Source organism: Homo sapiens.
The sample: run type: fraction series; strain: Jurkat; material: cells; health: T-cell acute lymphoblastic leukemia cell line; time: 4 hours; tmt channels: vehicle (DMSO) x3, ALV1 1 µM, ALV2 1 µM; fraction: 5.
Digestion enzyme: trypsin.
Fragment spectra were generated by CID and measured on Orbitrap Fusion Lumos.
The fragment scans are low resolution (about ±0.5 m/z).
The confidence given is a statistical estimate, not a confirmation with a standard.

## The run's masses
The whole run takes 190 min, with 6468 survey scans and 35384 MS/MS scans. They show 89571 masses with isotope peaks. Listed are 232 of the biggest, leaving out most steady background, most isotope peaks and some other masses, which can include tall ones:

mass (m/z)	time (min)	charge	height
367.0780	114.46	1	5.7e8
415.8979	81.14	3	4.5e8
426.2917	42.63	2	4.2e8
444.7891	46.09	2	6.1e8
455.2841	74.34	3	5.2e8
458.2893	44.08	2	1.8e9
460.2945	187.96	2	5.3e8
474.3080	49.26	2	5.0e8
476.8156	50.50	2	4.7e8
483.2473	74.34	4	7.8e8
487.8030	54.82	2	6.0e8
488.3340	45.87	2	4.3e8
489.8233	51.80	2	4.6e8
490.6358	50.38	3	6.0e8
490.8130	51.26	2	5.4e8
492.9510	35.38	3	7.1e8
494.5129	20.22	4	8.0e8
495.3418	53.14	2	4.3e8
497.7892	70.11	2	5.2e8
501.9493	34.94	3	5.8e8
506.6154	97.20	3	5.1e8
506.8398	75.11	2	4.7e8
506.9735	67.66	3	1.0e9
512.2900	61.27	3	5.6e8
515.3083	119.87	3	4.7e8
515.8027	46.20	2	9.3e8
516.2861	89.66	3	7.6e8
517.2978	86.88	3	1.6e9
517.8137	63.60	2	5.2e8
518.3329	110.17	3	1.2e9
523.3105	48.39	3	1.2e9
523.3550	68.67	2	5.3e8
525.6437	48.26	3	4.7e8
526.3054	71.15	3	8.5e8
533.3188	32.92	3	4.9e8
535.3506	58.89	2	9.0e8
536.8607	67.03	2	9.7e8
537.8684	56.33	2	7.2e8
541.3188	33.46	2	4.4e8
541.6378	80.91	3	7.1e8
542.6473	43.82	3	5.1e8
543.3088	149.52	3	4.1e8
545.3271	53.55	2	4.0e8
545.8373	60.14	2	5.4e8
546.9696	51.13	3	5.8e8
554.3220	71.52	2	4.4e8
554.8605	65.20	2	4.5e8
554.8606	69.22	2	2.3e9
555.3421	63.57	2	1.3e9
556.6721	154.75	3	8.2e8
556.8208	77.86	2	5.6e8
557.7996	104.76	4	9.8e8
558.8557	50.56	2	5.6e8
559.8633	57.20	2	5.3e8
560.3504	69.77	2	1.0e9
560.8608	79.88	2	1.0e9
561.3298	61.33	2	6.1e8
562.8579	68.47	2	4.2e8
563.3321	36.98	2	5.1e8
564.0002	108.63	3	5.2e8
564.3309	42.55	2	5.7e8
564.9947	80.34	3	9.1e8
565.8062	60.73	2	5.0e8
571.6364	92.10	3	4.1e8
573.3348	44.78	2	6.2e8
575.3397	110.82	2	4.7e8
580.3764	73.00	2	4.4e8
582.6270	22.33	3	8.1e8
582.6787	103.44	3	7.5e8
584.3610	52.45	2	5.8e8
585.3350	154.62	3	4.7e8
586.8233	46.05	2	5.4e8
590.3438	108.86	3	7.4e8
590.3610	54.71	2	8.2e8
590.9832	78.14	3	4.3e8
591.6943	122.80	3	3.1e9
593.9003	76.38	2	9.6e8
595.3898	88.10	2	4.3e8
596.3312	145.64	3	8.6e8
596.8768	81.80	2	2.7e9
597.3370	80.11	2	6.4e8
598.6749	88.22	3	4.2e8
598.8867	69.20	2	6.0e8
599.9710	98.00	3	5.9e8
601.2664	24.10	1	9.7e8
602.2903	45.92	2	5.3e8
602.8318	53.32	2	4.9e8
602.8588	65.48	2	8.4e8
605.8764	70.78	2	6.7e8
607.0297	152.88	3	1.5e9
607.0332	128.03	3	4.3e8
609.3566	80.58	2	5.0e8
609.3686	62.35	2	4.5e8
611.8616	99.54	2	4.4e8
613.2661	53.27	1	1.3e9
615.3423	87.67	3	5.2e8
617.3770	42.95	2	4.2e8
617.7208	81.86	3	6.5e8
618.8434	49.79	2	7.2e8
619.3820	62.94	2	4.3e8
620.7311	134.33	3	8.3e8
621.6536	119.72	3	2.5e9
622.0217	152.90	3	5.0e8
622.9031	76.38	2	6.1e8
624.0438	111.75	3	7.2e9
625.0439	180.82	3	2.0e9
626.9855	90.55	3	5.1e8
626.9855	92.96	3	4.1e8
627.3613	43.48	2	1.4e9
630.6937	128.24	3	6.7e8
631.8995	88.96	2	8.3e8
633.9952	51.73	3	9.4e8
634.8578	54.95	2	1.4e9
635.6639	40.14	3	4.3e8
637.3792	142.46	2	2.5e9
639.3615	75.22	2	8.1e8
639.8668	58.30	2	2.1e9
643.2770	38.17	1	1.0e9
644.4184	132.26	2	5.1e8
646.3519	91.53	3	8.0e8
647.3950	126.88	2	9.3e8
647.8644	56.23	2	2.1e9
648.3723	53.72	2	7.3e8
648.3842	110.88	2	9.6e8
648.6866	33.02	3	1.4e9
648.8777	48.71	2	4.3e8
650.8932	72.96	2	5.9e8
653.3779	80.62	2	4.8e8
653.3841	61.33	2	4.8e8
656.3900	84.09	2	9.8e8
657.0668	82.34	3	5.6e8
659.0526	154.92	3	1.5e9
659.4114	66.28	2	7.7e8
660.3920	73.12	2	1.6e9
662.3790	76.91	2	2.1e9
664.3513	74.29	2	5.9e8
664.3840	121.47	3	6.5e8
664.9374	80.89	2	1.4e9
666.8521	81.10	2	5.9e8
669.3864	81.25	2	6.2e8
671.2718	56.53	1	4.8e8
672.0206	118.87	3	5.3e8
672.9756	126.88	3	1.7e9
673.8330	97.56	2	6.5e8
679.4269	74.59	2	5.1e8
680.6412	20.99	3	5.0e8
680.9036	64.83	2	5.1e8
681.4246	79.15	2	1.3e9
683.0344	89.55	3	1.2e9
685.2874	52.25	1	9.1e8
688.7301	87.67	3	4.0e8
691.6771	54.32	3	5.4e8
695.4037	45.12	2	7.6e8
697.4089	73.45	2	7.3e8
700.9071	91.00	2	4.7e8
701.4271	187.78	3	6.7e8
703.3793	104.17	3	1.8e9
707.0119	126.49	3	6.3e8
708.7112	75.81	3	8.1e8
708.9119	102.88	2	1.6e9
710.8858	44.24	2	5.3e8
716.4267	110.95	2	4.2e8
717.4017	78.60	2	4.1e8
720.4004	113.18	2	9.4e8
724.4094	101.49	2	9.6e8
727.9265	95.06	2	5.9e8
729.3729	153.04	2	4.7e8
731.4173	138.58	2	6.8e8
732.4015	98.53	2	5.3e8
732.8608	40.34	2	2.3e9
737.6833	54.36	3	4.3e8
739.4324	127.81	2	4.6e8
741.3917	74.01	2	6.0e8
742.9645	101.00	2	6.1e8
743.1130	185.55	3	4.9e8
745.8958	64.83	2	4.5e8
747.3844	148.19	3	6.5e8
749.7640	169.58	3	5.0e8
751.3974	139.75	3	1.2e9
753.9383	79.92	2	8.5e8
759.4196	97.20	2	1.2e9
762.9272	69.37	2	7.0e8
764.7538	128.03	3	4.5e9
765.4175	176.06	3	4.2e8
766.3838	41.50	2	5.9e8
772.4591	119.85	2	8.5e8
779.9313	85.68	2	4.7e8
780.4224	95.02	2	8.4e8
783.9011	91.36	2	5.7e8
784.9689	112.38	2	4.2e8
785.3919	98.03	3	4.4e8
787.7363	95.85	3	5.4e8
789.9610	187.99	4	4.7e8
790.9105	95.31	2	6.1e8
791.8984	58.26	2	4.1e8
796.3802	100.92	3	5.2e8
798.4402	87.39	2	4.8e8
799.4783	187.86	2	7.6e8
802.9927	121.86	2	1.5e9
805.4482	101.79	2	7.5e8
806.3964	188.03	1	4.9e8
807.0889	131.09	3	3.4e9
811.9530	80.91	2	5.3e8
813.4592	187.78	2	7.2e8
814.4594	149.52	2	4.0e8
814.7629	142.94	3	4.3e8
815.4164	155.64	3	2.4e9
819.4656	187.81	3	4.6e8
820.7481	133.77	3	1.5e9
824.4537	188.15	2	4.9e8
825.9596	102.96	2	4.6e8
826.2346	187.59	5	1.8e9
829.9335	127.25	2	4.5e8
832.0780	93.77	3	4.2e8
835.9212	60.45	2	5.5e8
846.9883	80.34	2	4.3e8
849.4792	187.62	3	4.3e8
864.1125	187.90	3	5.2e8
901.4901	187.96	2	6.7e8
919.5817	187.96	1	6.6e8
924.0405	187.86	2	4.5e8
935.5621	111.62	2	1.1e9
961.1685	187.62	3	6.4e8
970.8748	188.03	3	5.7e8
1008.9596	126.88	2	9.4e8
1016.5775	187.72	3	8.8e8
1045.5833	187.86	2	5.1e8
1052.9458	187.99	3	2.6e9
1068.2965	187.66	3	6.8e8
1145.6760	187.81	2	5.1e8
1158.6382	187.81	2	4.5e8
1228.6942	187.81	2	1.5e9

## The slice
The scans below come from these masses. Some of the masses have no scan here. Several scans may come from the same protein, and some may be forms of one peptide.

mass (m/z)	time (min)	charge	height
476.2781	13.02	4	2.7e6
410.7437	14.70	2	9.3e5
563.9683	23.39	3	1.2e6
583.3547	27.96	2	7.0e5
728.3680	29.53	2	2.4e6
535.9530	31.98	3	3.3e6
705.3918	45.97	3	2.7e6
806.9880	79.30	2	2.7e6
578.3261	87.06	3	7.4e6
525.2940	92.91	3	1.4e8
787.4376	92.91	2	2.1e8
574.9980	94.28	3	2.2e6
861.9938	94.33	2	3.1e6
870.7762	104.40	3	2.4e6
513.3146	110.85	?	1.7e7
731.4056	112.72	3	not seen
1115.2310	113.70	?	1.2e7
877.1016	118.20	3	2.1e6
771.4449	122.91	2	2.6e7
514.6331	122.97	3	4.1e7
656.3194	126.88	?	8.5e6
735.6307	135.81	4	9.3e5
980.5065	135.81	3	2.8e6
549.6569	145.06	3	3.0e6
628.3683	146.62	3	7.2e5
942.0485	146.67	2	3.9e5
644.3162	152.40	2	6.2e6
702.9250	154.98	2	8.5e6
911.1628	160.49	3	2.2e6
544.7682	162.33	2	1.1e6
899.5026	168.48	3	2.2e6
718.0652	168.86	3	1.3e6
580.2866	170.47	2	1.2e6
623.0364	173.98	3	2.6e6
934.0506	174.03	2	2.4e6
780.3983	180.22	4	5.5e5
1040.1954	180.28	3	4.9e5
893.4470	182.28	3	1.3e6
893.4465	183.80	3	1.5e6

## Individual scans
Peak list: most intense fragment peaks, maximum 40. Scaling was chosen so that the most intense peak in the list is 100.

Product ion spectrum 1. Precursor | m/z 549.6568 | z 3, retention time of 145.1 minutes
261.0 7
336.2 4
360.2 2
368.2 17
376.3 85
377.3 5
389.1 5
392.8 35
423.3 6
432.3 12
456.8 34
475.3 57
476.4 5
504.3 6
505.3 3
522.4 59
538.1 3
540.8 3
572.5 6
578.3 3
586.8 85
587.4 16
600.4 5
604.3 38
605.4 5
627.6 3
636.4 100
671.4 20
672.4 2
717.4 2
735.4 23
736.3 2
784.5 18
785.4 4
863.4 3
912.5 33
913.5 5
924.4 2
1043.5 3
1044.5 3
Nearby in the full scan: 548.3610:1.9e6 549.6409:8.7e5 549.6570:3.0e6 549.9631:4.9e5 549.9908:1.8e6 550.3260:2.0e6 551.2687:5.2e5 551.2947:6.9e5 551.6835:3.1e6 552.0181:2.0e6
Fragment ions: {"376.3": "y1", "475.3": "y2", "604.3": "y3", "735.4": "y4", "368.2": "y4^2", "863.4": "y5", "432.3": "y5^2", "600.4": "b4", "671.4": "b5", "336.2": "b5^2", "784.5": "b6", "392.8": "b6^2", "912.5": "b7", "456.8": "b7^2", "1043.5": "b8", "522.4": "b8^2", "586.8": "b9^2", "636.4": "b10^2", "717.4": "y4-H2O", "423.3": "y5-H2O^2", "377.3": "y1 M+1", "476.4": "y2 M+1", "605.4": "y3 M+1", "672.4": "b5 M+1", "736.3": "y4 M+1", "785.4": "b6 M+1", "913.5": "b7 M+1"}
Proposed peptide: (tmt)-GLAEALQMEVK(tmt) [0.99]

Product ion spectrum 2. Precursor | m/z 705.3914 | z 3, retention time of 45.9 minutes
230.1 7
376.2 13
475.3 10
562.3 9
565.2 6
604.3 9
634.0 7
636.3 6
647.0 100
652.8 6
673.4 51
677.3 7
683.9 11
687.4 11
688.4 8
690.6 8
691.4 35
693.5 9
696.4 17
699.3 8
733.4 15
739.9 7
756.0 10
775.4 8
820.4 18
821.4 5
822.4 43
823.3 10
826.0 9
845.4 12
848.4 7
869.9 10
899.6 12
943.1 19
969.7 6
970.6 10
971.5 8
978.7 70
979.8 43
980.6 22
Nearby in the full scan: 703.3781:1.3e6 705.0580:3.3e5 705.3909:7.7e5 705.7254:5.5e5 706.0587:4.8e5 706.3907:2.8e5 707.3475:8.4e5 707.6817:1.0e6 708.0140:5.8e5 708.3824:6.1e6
Fragment ions: {"376.2": "y1", "475.3": "y2", "604.3": "y3", "733.4": "y4", "848.4": "y5", "647.0": "y7^2", "739.9": "y9^2", "775.4": "y10^2", "826.0": "y11^2", "899.6": "y12^2", "565.2": "b3", "636.3": "b4", "822.4": "b6", "634.0": "b8^2", "691.4": "b9^2", "756.0": "b10^2", "820.4": "b11^2", "869.9": "b12^2", "699.3": "parent-H2O^3", "823.3": "b6 M+1"}
Proposed peptide: (tmt)-SFTAADSK(tmt)DEEVK(tmt) [0.99]

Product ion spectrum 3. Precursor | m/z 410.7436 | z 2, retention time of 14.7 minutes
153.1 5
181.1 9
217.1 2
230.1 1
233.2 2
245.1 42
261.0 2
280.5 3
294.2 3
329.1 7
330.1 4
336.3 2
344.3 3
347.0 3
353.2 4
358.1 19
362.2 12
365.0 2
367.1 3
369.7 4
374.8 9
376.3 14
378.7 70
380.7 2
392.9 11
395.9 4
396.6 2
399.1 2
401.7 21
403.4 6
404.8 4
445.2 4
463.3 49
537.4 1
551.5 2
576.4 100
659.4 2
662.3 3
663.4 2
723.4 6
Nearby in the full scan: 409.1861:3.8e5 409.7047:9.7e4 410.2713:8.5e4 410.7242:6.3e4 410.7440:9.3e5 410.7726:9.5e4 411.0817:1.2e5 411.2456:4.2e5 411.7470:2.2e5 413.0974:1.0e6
Fragment ions: none
Proposed peptide: unknown

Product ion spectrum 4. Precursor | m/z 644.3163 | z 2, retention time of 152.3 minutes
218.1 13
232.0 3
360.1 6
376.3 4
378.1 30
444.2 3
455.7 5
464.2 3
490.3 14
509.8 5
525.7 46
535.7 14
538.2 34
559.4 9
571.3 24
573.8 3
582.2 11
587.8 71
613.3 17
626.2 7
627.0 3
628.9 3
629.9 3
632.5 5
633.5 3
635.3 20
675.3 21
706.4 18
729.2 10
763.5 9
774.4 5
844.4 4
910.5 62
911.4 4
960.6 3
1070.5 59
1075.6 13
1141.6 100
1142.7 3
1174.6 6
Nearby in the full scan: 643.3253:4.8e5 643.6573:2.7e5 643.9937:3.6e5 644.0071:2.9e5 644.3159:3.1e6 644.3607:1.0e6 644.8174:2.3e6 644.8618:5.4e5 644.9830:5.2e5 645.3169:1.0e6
Fragment ions: {"218.1": "y2", "378.1": "y3", "582.2": "y5", "729.2": "y6", "844.4": "y7", "444.2": "b2", "559.4": "b3", "706.4": "b4", "763.5": "b5", "910.5": "b6", "1070.5": "b7", "1141.6": "b8", "360.1": "y3-H2O", "635.3": "parent-H2O^2", "911.4": "b6 M+1", "1142.7": "b8 M+1"}
Proposed peptide: (tmt)-LTDFGFC(cam)AQ [0.99]

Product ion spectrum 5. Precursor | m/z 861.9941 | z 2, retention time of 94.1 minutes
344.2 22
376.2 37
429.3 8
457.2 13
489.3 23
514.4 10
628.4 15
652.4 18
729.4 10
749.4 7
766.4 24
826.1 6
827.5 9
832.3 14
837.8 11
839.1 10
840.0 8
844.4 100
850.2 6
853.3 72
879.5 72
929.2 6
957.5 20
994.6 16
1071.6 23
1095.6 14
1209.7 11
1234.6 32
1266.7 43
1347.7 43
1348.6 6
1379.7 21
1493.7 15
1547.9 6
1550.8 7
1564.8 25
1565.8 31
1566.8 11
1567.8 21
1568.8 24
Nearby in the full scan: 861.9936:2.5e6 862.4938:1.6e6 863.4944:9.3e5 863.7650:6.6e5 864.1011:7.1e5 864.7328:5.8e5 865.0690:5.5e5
Fragment ions: {"376.2": "y1", "489.3": "y2", "652.4": "y3", "766.4": "y4", "879.5": "y5", "994.6": "y6", "1095.6": "y7", "1209.7": "y8", "1266.7": "y9", "1379.7": "y10", "344.2": "b1", "457.2": "b2", "514.4": "b3", "628.4": "b4", "729.4": "b5", "844.4": "b6", "957.5": "b7", "1071.6": "b8", "1234.6": "b9", "1347.7": "b10", "749.4": "y4-NH3", "827.5": "b6-NH3", "429.3": "a2", "853.3": "parent-H2O^2", "1348.6": "b10 M+1"}
Proposed peptide: (tmt)-NLGNTDINYIK(tmt) [0.99]

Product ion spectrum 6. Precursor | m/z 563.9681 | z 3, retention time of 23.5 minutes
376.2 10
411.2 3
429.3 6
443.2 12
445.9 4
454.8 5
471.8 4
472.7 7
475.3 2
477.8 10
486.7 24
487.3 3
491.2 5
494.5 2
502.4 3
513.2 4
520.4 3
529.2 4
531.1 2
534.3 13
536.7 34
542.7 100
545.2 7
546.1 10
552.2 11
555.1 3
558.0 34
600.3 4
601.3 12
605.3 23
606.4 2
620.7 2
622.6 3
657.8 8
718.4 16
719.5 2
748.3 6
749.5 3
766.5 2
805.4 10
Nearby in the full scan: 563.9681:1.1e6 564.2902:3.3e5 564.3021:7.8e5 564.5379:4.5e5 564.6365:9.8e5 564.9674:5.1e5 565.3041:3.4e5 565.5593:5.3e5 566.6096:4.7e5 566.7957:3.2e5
Fragment ions: {"376.2": "y1", "491.2": "y2", "605.3": "y3", "718.4": "y4", "805.4": "y5", "471.8": "y6^2", "545.2": "y7^2", "601.3": "b3", "748.3": "b4", "443.2": "b5^2", "486.7": "b6^2", "600.3": "b8^2", "477.8": "b6-H2O^2", "534.3": "b7-H2O^2", "536.7": "y7-H2O^2 or y7-NH3^2", "558.0": "parent-H2O^3", "606.4": "y3 M+1", "719.5": "y4 M+1"}
Proposed peptide: (tmt)-EIEM(ox)HSINDK(tmt) [0.99]

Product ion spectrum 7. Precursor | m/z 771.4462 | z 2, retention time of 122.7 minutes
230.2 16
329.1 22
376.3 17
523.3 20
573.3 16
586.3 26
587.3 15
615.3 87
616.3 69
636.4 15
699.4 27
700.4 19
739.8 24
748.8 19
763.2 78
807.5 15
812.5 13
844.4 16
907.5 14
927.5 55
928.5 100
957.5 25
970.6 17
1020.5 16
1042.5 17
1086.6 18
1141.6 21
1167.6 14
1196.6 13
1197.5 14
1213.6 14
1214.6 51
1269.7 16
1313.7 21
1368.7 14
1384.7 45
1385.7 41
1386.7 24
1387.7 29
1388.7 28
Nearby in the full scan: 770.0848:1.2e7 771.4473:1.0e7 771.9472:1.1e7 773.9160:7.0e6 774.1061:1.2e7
Fragment ions: {"615.3": "y5", "1213.6": "y10", "329.1": "b1", "586.3": "b3", "699.4": "b4", "812.5": "b5", "927.5": "b6", "1196.6": "y10-NH3", "763.2": "parent-NH3^2"}
Proposed peptide: (tmt)-VQEILDNVQVR [0.99]

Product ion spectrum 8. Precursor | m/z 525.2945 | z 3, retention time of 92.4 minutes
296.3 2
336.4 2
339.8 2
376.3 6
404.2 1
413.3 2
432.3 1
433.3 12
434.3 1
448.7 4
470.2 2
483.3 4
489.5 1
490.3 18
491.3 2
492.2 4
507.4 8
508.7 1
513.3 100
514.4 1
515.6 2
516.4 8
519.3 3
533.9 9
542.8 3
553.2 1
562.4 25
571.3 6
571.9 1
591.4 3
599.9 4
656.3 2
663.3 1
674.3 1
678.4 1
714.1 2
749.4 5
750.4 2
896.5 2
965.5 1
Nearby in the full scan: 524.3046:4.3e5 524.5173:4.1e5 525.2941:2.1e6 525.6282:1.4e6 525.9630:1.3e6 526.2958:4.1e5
Fragment ions: {"376.3": "y1", "433.3": "y2", "490.3": "y3", "591.4": "y4", "678.4": "y5", "749.4": "b5", "896.5": "b6", "448.7": "b6^2", "492.2": "b7^2", "542.8": "b8^2", "571.3": "b9^2", "599.9": "b10^2", "483.3": "b7-H2O^2", "533.9": "b8-H2O^2", "562.4": "b9-H2O^2", "507.4": "a3", "519.3": "parent-H2O^3", "434.3": "y2 M+1", "491.3": "y3 M+1", "750.4": "b5 M+1"}
Proposed peptide: (tmt)-MSSTIFSTGGK(tmt) [0.99]

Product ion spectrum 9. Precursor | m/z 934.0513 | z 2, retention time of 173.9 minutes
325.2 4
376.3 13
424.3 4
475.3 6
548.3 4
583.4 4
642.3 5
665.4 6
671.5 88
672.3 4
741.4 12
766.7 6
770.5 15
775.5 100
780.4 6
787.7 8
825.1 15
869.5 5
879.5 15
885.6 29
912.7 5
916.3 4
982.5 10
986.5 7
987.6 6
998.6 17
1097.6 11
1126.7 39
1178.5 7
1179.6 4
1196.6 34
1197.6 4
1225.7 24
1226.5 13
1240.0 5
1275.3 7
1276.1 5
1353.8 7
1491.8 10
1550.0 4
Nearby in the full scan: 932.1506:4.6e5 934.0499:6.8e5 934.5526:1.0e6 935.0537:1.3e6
Fragment ions: {"376.3": "y1", "475.3": "y2", "671.5": "y4", "770.5": "y5", "885.6": "y6", "998.6": "y7", "1126.7": "y8", "1225.7": "y9", "1353.8": "y10", "1550.0": "y12", "775.5": "y12^2", "825.1": "y13^2", "642.3": "b6", "741.4": "b7", "869.5": "b8", "982.5": "b9", "1097.6": "b10", "1196.6": "b11", "1491.8": "b14", "1178.5": "b11-H2O", "672.3": "y4 M+1", "1197.6": "b11 M+1"}
Proposed peptide: SMVPVQVQLDVPVVK(tmt) [0.99]

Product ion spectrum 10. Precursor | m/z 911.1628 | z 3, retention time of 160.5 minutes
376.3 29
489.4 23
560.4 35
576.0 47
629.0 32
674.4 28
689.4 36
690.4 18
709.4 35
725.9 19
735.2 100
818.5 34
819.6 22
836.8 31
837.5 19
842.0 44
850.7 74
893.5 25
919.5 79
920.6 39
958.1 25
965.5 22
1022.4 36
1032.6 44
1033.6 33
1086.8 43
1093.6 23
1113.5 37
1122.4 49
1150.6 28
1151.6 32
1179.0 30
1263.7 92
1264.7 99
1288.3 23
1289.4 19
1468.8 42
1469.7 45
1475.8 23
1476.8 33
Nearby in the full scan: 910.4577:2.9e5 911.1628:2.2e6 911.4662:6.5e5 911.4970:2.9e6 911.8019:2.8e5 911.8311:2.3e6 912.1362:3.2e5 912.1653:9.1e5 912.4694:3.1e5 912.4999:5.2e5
Fragment ions: {"376.3": "y1", "489.4": "y2", "560.4": "y3", "689.4": "y4", "818.5": "y5", "919.5": "y6", "1032.6": "y7", "629.0": "y9^2", "1468.8": "y11", "735.2": "y11^2", "674.4": "b4", "965.5": "b6", "1093.6": "b7", "1150.6": "b8", "1263.7": "b9", "1475.8": "b11", "850.7": "b13^2", "1022.4": "b16^2", "1086.8": "b17^2", "1122.4": "b18^2", "1179.0": "b19^2", "725.9": "y11-H2O^2", "690.4": "y4 M+1", "819.6": "y5 M+1", "920.6": "y6 M+1", "1033.6": "y7 M+1", "1469.7": "y11 M+1"}
Proposed peptide: (tmt)-PSIFYQQGLPDSHLTEEALK(tmt) [0.99]

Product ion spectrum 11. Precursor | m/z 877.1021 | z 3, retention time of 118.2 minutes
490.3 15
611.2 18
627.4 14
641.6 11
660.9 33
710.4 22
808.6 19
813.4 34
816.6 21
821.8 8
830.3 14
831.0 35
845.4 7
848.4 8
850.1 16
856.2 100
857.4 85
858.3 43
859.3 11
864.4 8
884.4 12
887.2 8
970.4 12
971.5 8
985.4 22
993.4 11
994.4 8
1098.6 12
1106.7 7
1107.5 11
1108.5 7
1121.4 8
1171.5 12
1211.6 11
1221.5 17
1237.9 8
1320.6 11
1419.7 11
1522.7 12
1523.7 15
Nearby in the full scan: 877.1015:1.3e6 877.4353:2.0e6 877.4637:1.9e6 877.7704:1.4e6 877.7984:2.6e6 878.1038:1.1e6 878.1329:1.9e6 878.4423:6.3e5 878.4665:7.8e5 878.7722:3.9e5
Fragment ions: {"857.4": "y7", "970.4": "y8", "1107.5": "y9", "660.9": "y16^3", "864.4": "b5", "993.4": "b6", "1121.4": "b7", "1522.7": "b10", "830.3": "b11^2", "887.2": "b12^2", "985.4": "b14^2", "1106.7": "b16^2", "1171.5": "b17^2", "858.3": "y7 M+1", "971.5": "y8 M+1", "994.4": "b6 M+1", "1108.5": "y9 M+1"}
Proposed peptide: (tmt)-EYQTLEQC(cam)LQHIPVNEENR [0.99]

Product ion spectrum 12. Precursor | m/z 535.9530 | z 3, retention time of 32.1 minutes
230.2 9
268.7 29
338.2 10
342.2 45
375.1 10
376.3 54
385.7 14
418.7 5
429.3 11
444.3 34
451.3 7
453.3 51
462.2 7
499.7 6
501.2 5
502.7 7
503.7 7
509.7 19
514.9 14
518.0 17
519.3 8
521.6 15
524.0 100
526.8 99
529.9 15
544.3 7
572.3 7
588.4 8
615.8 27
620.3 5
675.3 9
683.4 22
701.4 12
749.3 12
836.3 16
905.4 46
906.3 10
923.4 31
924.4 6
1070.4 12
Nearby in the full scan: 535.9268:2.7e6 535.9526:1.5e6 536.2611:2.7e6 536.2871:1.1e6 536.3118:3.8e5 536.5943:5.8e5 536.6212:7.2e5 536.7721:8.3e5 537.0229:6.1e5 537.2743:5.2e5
Fragment ions: {"338.2": "y2", "451.3": "y3", "588.4": "y4", "675.3": "y5", "905.4": "y7", "453.3": "y7^2", "518.0": "y8^2", "501.2": "b3", "572.3": "b4", "701.4": "b5", "509.7": "b8^2", "444.3": "y7-H2O^2", "683.4": "b5-H2O", "529.9": "parent-H2O^3", "906.3": "y7 M+1"}
Proposed peptide: (tmt)-ALSAETESHIYR [0.99]

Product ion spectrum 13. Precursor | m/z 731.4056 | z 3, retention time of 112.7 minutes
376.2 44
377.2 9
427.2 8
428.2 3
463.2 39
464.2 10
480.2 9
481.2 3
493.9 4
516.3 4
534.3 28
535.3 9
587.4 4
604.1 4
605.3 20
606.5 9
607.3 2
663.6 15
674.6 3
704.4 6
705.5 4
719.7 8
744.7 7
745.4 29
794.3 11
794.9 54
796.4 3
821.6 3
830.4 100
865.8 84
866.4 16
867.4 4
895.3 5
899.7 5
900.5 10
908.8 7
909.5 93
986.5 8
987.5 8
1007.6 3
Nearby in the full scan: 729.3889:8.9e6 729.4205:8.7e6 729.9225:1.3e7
Fragment ions: {"376.2": "y1", "463.2": "y2", "534.3": "y3", "605.3": "y4", "704.4": "y5", "604.1": "y9^2", "900.5": "y15^2", "480.2": "b2", "986.5": "b7", "663.6": "b10^2", "794.3": "b12^2", "830.4": "b13^2", "865.8": "b14^2", "516.3": "y3-H2O", "587.4": "y4-H2O", "377.2": "y1 M+1", "464.2": "y2 M+1", "481.2": "b2 M+1", "535.3": "y3 M+1", "606.5": "y4 M+1"}
Proposed peptide: (tmt)-YSPPPQSPELYVAASK(tmt) [0.99]

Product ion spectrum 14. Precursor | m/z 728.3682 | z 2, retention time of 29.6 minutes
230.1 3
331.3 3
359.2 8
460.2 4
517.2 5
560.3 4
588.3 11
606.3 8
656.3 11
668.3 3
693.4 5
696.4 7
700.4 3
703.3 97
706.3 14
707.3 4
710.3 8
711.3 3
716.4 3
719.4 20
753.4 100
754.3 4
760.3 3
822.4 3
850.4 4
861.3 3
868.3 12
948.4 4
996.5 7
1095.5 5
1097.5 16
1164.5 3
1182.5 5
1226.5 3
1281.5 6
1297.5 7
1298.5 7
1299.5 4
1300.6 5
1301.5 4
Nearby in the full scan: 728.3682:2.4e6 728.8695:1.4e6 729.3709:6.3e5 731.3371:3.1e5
Fragment ions: {"696.4": "y6", "753.4": "y7", "868.3": "y8", "996.5": "y10", "1097.5": "y11", "359.2": "b1", "460.2": "b2", "517.2": "b3", "588.3": "b4", "703.3": "b5", "760.3": "b6", "861.3": "b7", "948.4": "b8", "1095.5": "b9", "1182.5": "b10", "1281.5": "b11", "850.4": "y8-H2O", "1164.5": "b10-H2O", "331.3": "a1", "560.3": "a4", "719.4": "parent-H2O^2", "754.3": "y7 M+1"}
Proposed peptide: (tmt)-ETGAN(deam)GTSFSVR [0.99]

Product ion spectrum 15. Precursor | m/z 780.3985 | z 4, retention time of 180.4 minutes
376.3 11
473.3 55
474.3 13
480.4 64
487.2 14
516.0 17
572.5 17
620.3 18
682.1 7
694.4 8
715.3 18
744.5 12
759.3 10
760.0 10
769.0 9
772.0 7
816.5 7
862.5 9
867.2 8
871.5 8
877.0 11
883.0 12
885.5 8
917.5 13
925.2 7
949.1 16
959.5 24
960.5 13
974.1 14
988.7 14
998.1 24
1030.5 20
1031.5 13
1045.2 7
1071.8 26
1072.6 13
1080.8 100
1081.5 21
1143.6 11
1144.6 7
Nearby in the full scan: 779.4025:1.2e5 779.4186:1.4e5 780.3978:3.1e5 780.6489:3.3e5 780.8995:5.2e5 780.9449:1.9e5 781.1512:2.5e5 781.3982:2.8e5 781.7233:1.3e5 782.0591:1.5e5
Fragment ions: {"376.3": "y1", "473.3": "y2", "620.3": "y3", "862.5": "y5", "959.5": "y6", "480.4": "y6^2", "694.4": "y10^2", "759.3": "y11^2", "816.5": "y12^2", "867.2": "y13^2", "988.7": "y15^2", "1045.2": "y16^2", "487.2": "b2", "917.5": "b6", "1030.5": "b7", "1143.6": "b8", "744.5": "b11^2", "974.1": "b15^2", "1080.8": "b17^2", "474.3": "y2 M+1", "960.5": "y6 M+1", "1031.5": "b7 M+1", "1144.6": "b8 M+1"}
Proposed peptide: (tmt)-EQAMDLIIQDTDENTNVPEIM(ox)PK(tmt) [0.99]

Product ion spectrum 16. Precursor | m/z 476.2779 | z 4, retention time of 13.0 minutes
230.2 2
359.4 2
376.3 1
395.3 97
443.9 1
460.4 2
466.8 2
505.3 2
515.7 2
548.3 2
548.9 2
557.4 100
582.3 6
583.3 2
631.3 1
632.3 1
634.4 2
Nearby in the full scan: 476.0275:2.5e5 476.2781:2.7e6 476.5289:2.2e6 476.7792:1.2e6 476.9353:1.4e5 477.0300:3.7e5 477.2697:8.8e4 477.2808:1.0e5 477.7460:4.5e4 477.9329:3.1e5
Fragment ions: {"557.4": "y7^2", "395.3": "b3^2", "359.4": "y1-NH3"}
Proposed peptide: (tmt)-SK(tmt)DPPREEEK(tmt) [0.99]

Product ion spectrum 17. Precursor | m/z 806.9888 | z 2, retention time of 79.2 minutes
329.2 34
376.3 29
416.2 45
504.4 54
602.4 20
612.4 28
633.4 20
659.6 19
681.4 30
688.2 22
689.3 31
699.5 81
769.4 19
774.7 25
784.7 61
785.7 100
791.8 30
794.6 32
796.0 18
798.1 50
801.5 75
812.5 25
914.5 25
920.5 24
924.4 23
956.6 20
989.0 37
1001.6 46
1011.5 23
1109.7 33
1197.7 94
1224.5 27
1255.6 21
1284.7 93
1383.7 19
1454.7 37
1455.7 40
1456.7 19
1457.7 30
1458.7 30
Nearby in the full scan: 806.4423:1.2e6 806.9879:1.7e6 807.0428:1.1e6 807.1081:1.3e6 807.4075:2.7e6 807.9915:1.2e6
Fragment ions: {"376.3": "y1", "504.4": "y2", "633.4": "y3", "801.5": "y5", "914.5": "y6", "1001.6": "y7", "1197.7": "y9", "1284.7": "y10", "329.2": "b1", "416.2": "b2", "612.4": "b4", "699.5": "b5", "812.5": "b6", "1109.7": "b9", "681.4": "b5-H2O", "794.6": "b6-H2O", "798.1": "parent-H2O^2"}
Proposed peptide: (tmt)-VSPVSIPAEQK(tmt) [0.99]

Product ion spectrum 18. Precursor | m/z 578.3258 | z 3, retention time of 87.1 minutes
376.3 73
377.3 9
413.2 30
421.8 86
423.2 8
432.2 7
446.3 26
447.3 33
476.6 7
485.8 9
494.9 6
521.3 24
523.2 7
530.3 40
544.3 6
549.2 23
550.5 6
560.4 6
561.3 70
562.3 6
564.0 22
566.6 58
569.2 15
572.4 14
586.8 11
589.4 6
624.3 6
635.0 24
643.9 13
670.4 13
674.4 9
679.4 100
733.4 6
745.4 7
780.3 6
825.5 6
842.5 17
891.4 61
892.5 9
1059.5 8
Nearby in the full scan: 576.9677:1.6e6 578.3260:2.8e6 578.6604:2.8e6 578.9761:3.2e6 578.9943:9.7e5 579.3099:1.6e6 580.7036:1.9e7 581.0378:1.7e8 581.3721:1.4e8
Fragment ions: {"376.3": "y1", "447.3": "y2", "561.3": "y3", "674.4": "y4", "745.4": "y5", "842.5": "y6", "421.8": "y6^2", "549.2": "b3", "733.4": "b5", "891.4": "b7", "446.3": "b7^2", "494.9": "b8^2", "1059.5": "b9", "530.3": "b9^2", "586.8": "b10^2", "643.9": "b11^2", "679.4": "b12^2", "825.5": "y6-NH3", "485.8": "b8-H2O^2", "635.0": "b11-H2O^2", "670.4": "b12-H2O^2", "521.3": "a3 or b9-H2O^2", "572.4": "parent-H2O^3", "377.3": "y1 M+1", "562.3": "y3 M+1", "892.5": "b7 M+1"}
Proposed peptide: (tmt)-DGFPSGTPALNAK(tmt) [0.99]

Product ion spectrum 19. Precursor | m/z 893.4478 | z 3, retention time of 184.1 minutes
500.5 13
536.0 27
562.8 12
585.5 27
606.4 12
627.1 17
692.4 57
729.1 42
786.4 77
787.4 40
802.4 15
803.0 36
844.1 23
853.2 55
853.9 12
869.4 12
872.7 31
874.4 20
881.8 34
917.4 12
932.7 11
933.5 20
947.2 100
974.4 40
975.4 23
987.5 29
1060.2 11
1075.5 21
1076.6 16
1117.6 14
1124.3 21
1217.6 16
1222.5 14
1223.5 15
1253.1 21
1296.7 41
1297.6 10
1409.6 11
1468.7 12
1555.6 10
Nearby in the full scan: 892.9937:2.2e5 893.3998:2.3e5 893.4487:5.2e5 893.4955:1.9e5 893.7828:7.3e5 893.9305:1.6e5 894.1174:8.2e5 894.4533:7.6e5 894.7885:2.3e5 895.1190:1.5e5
Fragment ions: {"786.4": "y6", "917.4": "y7", "974.4": "y8", "1075.5": "y9", "1222.5": "y10", "500.5": "b7^2", "536.0": "b8^2", "585.5": "b9^2", "729.1": "b12^2", "802.4": "b13^2", "853.2": "b14^2", "881.8": "b15^2", "947.2": "b16^2", "1060.2": "b18^2", "1124.3": "b19^2", "1253.1": "b21^2", "844.1": "b14-H2O^2", "872.7": "b15-H2O^2", "787.4": "y6 M+1", "975.4": "y8 M+1", "1076.6": "y9 M+1"}
Proposed peptide: (tmt)-TIHVGFDAVTGEFTGMPEQWAR [0.99]

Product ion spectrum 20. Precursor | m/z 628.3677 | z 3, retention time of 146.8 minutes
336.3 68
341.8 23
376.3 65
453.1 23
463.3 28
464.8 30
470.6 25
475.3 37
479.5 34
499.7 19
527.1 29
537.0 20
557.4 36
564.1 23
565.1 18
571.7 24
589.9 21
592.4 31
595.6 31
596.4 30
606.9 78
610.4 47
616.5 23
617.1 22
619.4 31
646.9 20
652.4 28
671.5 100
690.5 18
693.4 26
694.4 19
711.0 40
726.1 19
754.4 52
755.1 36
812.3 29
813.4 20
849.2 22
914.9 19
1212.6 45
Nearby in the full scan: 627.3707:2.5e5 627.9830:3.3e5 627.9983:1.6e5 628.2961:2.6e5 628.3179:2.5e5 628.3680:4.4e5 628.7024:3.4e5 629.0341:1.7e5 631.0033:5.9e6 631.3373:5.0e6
Against scan 9, the neutral mass is about 15.99 Da heavier. The peaks in common include that scan's y1, y2 and y4. Shifted by that mass: that scan's b11 to 1212.6.
Fragment ions: {"376.3": "y1", "475.3": "y2", "671.5": "y4", "336.3": "y4^2", "564.1": "y8^2", "557.4": "b10^2", "1212.6": "b11", "606.9": "b11^2", "754.4": "b14^2", "499.7": "b9^2 or y7^2"}
Proposed peptide: SM(ox)VPVQVQLDVPVVK(tmt) [0.90]

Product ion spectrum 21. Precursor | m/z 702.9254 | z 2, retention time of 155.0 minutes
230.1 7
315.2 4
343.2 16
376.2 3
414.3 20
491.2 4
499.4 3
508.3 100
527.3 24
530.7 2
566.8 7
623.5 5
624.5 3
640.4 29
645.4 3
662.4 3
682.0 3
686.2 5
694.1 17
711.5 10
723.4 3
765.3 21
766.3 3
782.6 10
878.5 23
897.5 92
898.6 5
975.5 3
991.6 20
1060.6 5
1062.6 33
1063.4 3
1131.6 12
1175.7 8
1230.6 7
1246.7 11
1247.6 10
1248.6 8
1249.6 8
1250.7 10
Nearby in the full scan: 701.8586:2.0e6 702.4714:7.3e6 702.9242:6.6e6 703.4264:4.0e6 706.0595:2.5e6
Fragment ions: {"508.3": "y4", "765.3": "y7", "878.5": "y8", "991.6": "y9", "1062.6": "y10", "343.2": "b1", "414.3": "b2", "527.3": "b3", "640.4": "b4", "711.5": "b5", "782.6": "b6", "897.5": "b7", "1060.6": "b8", "1131.6": "b9", "1230.6": "b10", "491.2": "y4-NH3", "315.2": "a1", "499.4": "a3", "694.1": "parent-H2O^2", "766.3": "y7 M+1", "898.6": "b7 M+1", "1063.4": "y10 M+1"}
Proposed peptide: (tmt)-LALIAADYAVR [0.99]

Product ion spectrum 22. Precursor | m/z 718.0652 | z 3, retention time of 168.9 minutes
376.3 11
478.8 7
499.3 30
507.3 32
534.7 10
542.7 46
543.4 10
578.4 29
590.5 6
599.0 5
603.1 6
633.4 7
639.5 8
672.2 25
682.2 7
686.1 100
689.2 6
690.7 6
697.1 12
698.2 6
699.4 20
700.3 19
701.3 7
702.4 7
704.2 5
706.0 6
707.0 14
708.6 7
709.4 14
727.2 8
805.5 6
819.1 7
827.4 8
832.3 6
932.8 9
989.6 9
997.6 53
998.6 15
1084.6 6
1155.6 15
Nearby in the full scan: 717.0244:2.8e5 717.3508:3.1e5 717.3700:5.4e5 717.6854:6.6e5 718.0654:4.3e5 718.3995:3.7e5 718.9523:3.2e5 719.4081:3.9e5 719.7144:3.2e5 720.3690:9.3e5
Fragment ions: {"997.6": "y8", "499.3": "y8^2", "534.7": "y9^2", "599.0": "y11^2", "727.2": "y13^2", "699.4": "b4", "827.4": "b5", "507.3": "b7^2", "1084.6": "b8", "542.7": "b8^2", "1155.6": "b9", "578.4": "b9^2", "932.8": "b15^2", "989.6": "b16^2", "998.6": "y8 M+1"}
Proposed peptide: (tmt)-LNELQEGAAPLEQEIIR [0.90]

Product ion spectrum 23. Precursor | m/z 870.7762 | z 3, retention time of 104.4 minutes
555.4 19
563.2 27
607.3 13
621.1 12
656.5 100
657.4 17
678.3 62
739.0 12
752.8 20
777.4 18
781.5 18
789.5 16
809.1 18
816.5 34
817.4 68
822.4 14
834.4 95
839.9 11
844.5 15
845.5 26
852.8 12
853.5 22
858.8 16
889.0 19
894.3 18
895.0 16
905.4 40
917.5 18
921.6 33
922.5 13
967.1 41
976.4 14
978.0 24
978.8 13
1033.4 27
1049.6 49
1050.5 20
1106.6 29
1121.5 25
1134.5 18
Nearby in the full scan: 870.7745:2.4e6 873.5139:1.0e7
Fragment ions: {"563.2": "y6", "678.3": "y7", "777.4": "y8", "834.4": "y9", "905.4": "y10", "976.4": "y11", "1033.4": "y12", "752.8": "y17^2", "781.5": "y18^2", "845.5": "y20^2", "978.0": "y23^2", "555.4": "b3", "656.5": "b4", "921.6": "b7", "978.8": "b8", "1049.6": "b9", "1106.6": "b10", "739.0": "b14^2", "789.5": "b15^2", "853.5": "b17^2", "889.0": "b18^2", "917.5": "b19^2", "967.1": "b20^2", "809.1": "b16-H2O^2", "844.5": "b17-H2O^2", "1134.5": "y13 or y26^2", "657.4": "b4 M+1", "922.5": "b7 M+1", "1050.5": "b9 M+1"}
Proposed peptide: (tmt)-LVLTPPAGAGPSGETGAAGVDGGC(cam)GGR [0.99]

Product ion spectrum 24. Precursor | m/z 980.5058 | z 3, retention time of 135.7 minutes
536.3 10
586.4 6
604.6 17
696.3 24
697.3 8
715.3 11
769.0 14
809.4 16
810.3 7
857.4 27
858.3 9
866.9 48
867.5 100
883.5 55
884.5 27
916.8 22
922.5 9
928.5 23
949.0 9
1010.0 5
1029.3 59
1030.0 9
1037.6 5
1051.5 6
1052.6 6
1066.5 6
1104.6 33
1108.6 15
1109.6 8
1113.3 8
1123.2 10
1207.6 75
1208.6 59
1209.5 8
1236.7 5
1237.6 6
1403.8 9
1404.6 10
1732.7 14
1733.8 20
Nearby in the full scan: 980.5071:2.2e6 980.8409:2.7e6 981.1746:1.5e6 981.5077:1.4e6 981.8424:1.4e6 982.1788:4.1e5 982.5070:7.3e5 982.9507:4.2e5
Fragment ions: {"536.3": "y2", "696.3": "y3", "809.4": "y4", "922.5": "y5", "1051.5": "y6", "1236.7": "y8", "769.0": "y11^2", "1732.7": "y13", "866.9": "y13^2", "916.8": "y14^2", "1029.3": "y16^2", "1113.3": "y18^2", "586.4": "b3", "715.3": "b4", "883.5": "b6", "1108.6": "b8", "1207.6": "b9", "604.6": "b9^2", "1403.8": "b11", "1010.0": "b17^2", "1066.5": "b18^2", "1104.6": "y18-H2O^2 or y18-NH3^2", "810.3": "y4 M+1", "884.5": "b6 M+1", "1109.6": "b8 M+1", "1208.6": "b9 M+1", "1404.6": "b11 M+1"}
Proposed peptide: (tmt)-QLDEPAPQVPVGDQGQELLC(cam)C(cam)K(tmt) [0.99]

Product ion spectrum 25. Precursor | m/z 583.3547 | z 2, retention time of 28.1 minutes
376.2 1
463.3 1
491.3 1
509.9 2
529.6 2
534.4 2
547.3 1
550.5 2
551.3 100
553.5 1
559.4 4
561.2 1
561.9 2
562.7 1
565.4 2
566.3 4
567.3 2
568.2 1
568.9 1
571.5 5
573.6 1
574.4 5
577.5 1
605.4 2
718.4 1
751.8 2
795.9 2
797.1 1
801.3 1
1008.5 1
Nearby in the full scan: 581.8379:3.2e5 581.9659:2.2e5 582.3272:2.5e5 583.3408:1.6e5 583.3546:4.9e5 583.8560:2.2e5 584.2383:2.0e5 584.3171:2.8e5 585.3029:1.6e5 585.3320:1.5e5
Fragment ions: {"574.4": "parent-H2O^2"}
Proposed peptide: (tmt)-AM(ox)LAASK(tmt) [0.90]

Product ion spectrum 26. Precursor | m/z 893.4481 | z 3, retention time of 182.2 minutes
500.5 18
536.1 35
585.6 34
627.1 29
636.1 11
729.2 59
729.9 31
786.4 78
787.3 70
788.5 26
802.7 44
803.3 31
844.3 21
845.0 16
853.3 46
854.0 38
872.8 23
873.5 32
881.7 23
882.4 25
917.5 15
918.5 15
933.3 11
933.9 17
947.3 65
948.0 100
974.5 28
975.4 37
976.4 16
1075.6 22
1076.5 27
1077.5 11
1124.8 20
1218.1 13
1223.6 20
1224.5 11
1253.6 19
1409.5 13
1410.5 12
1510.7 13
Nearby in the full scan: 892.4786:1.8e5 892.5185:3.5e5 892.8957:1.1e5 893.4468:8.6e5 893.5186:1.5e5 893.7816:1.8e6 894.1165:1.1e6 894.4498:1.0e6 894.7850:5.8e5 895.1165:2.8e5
The same precursor as scan 19, but 2 min earlier. The peaks in common include that scan's b13^2, b14^2, b15^2, b16^2, y6, y7, y8 and y9.
Fragment ions: {"786.4": "y6", "917.5": "y7", "974.5": "y8", "1075.6": "y9", "500.5": "b7^2", "536.1": "b8^2", "585.6": "b9^2", "636.1": "b10^2", "729.2": "b12^2", "802.7": "b13^2", "853.3": "b14^2", "881.7": "b15^2", "947.3": "b16^2"}
Proposed peptide: (tmt)-TIHVGFDAVTGEFTGMPEQWAR [0.90]

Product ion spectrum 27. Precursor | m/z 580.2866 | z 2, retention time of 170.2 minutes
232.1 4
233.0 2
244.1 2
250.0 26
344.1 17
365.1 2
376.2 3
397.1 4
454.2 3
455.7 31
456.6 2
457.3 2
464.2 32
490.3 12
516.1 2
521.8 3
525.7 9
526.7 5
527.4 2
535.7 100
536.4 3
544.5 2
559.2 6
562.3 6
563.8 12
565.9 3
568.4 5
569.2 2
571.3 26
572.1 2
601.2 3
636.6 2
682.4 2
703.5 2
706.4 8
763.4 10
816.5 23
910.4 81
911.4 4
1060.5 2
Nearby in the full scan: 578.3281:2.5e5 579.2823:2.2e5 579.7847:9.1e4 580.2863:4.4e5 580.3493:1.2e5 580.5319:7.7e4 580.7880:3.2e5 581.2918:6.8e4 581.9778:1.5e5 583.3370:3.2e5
Relative to scan 4, the neutral mass is about 128.06 Da lighter. Shared peaks include scan 4's b3, b4, b5 and b6. Shifted by that mass: scan 4's y3 to 250.0 (y2 here), y5 to 454.2 (y4 here), y6 to 601.2 (y5 here).
Fragment ions: {"250.0": "y2", "397.1": "y3", "454.2": "y4", "601.2": "y5", "559.2": "b3", "706.4": "b4", "763.4": "b5", "910.4": "b6", "232.1": "y2-H2O", "571.3": "parent-H2O^2", "911.4": "b6 M+1"}
Proposed peptide: (tmt)-LTDFGFC(cam)A [0.98]

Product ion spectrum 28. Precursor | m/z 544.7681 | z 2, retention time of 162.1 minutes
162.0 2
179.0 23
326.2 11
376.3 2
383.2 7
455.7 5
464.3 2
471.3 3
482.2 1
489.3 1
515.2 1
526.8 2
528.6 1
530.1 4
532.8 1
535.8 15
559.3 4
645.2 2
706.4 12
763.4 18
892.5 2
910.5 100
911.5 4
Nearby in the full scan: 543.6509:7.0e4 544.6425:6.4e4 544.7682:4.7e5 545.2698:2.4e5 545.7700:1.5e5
Against scan 27, this peptide measures about 71.04 Da lighter. Shared peaks include scan 27's b3, b4, b5 and b6. Shifted by that mass: that scan's y2 to 179.0 (y1 here), y3 to 326.2 (y2 here), y4 to 383.2 (y3 here), y5 to 530.1 (y4 here).
Fragment ions: {"179.0": "y1", "326.2": "y2", "383.2": "y3", "530.1": "y4", "559.3": "b3", "706.4": "b4", "763.4": "b5", "910.5": "b6", "535.8": "parent-H2O^2", "911.5": "b6 M+1"}
Proposed peptide: (tmt)-LTDFGFC(cam) [0.99]

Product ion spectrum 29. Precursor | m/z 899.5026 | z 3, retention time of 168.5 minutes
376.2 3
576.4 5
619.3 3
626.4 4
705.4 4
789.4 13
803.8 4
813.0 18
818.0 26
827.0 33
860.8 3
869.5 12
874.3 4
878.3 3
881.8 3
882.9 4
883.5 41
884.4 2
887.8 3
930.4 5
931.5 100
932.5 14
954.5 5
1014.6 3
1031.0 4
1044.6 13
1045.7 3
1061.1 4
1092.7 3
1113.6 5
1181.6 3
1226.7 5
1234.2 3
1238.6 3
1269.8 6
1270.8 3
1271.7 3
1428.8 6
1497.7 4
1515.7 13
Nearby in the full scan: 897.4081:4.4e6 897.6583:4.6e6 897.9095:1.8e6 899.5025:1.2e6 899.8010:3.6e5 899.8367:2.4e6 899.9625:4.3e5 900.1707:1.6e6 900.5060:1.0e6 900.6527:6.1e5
Fragment ions: {"376.2": "y1", "576.4": "y3", "705.4": "y4", "931.5": "y6", "1044.6": "y7", "1181.6": "y8", "954.5": "y15^2", "1092.7": "y17^2", "626.4": "b4", "789.4": "b5", "1014.6": "b7", "1113.6": "b8", "1226.7": "b9", "1428.8": "b11", "1515.7": "b12", "827.0": "b13^2", "883.5": "b14^2", "1061.1": "b17^2", "869.5": "b6-NH3", "1497.7": "b12-H2O", "818.0": "b13-H2O^2", "932.5": "y6 M+1", "1045.7": "y7 M+1"}
Proposed peptide: (tmt)-PSVLYPQVLSDSHLPEESLK(tmt) [0.99]

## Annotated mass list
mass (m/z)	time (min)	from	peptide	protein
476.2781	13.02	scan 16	(tmt)-SK(tmt)DPPREEEK(tmt)	SFSWAP
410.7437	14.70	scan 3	unassigned	-
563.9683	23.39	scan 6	(tmt)-EIEM(ox)HSINDK(tmt)	KDSR
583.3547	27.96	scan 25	(tmt)-AM(ox)LAASK(tmt)	SFSWAP
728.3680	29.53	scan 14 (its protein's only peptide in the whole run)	(tmt)-ETGAN(deam)GTSFSVR	BRPF1 (rests on one peptide)
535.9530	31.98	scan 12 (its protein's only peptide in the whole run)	(tmt)-ALSAETESHIYR	CYB561D2 (rests on one peptide)
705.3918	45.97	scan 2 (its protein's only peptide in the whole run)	(tmt)-SFTAADSK(tmt)DEEVK(tmt)	SLC66A2 (rests on one peptide)
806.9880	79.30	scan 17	(tmt)-VSPVSIPAEQK(tmt)	ALMS1
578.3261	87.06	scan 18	(tmt)-DGFPSGTPALNAK(tmt)	PAK2
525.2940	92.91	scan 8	(tmt)-MSSTIFSTGGK(tmt)	PAK2
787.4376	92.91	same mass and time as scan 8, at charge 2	(tmt)-MSSTIFSTGGK(tmt)	PAK2
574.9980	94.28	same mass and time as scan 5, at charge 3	(tmt)-NLGNTDINYIK(tmt)	USP15
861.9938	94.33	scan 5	(tmt)-NLGNTDINYIK(tmt)	USP15
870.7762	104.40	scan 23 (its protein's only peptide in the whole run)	(tmt)-LVLTPPAGAGPSGETGAAGVDGGC(cam)GGR	LIPE (rests on one peptide)
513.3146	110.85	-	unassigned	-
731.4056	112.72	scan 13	(tmt)-YSPPPQSPELYVAASK(tmt)	NAA35
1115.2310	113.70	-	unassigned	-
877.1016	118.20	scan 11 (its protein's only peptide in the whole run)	(tmt)-EYQTLEQC(cam)LQHIPVNEENR	MTRF1 (rests on one peptide)
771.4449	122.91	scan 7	(tmt)-VQEILDNVQVR	CCP110
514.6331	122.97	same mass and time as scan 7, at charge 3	(tmt)-VQEILDNVQVR	CCP110
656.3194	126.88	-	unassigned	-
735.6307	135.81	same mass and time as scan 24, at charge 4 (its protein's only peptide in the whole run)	(tmt)-QLDEPAPQVPVGDQGQELLC(cam)C(cam)K(tmt)	ZKSCAN4 (rests on one peptide)
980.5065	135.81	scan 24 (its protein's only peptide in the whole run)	(tmt)-QLDEPAPQVPVGDQGQELLC(cam)C(cam)K(tmt)	ZKSCAN4 (rests on one peptide)
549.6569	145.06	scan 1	(tmt)-GLAEALQMEVK(tmt)	KDSR
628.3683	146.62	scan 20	SM(ox)VPVQVQLDVPVVK(tmt)	RCC1
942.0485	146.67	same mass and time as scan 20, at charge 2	SM(ox)VPVQVQLDVPVVK(tmt)	RCC1
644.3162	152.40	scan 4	(tmt)-LTDFGFC(cam)AQ	PAK2 (or a close relative)
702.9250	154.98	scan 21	(tmt)-LALIAADYAVR	SACS
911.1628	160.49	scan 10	(tmt)-PSIFYQQGLPDSHLTEEALK(tmt)	ALMS1
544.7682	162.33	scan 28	(tmt)-LTDFGFC(cam)	PAK2 (or a close relative)
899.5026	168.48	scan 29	(tmt)-PSVLYPQVLSDSHLPEESLK(tmt)	ALMS1
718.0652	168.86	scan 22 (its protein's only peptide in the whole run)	(tmt)-LNELQEGAAPLEQEIIR	ZNF862 (rests on one peptide)
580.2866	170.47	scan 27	(tmt)-LTDFGFC(cam)A	PAK2 (or a close relative)
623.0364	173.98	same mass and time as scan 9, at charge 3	SMVPVQVQLDVPVVK(tmt)	RCC1
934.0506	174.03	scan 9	SMVPVQVQLDVPVVK(tmt)	RCC1
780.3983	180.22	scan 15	(tmt)-EQAMDLIIQDTDENTNVPEIM(ox)PK(tmt)	CCP110
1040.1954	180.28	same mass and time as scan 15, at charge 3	(tmt)-EQAMDLIIQDTDENTNVPEIM(ox)PK(tmt)	CCP110
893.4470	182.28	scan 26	(tmt)-TIHVGFDAVTGEFTGMPEQWAR	PAK2 (or a close relative)
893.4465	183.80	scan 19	(tmt)-TIHVGFDAVTGEFTGMPEQWAR	PAK2 (or a close relative)

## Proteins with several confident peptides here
- Scans 1 and 6: 2 peptides of 3-ketodihydrosphingosine reductase (KDSR, Q06136). These scans cover residues 75-84 and 195-205 of its 332 residues.
- Scans 4, 8, 18, 19, 26, 27 and 28: 6 peptides of Serine/threonine-protein kinase PAK 2 (PAK2, Q13177). These scans cover residues 18-28, 83-104, 148-160 and 384-392 of its 524 residues. 4 of the peptides could also come from a close relative.
- Scans 7 and 15: 2 peptides of Centriolar coiled-coil protein of 110 kDa (CCP110, O43303). These scans cover residues 82-92 and 405-427 of its 1012 residues.
- Scans 10, 17 and 29: 3 peptides of Centrosome-associated protein ALMS1 (ALMS1, Q8TCU4). These scans cover residues 581-600, 1056-1075 and 1967-1977 of its 4168 residues.
- Scans 16 and 25: 2 peptides of Splicing factor, suppressor of white-apricot homolog (SFSWAP, Q12872). These scans cover residues 745-754 and 938-944 of its 951 residues.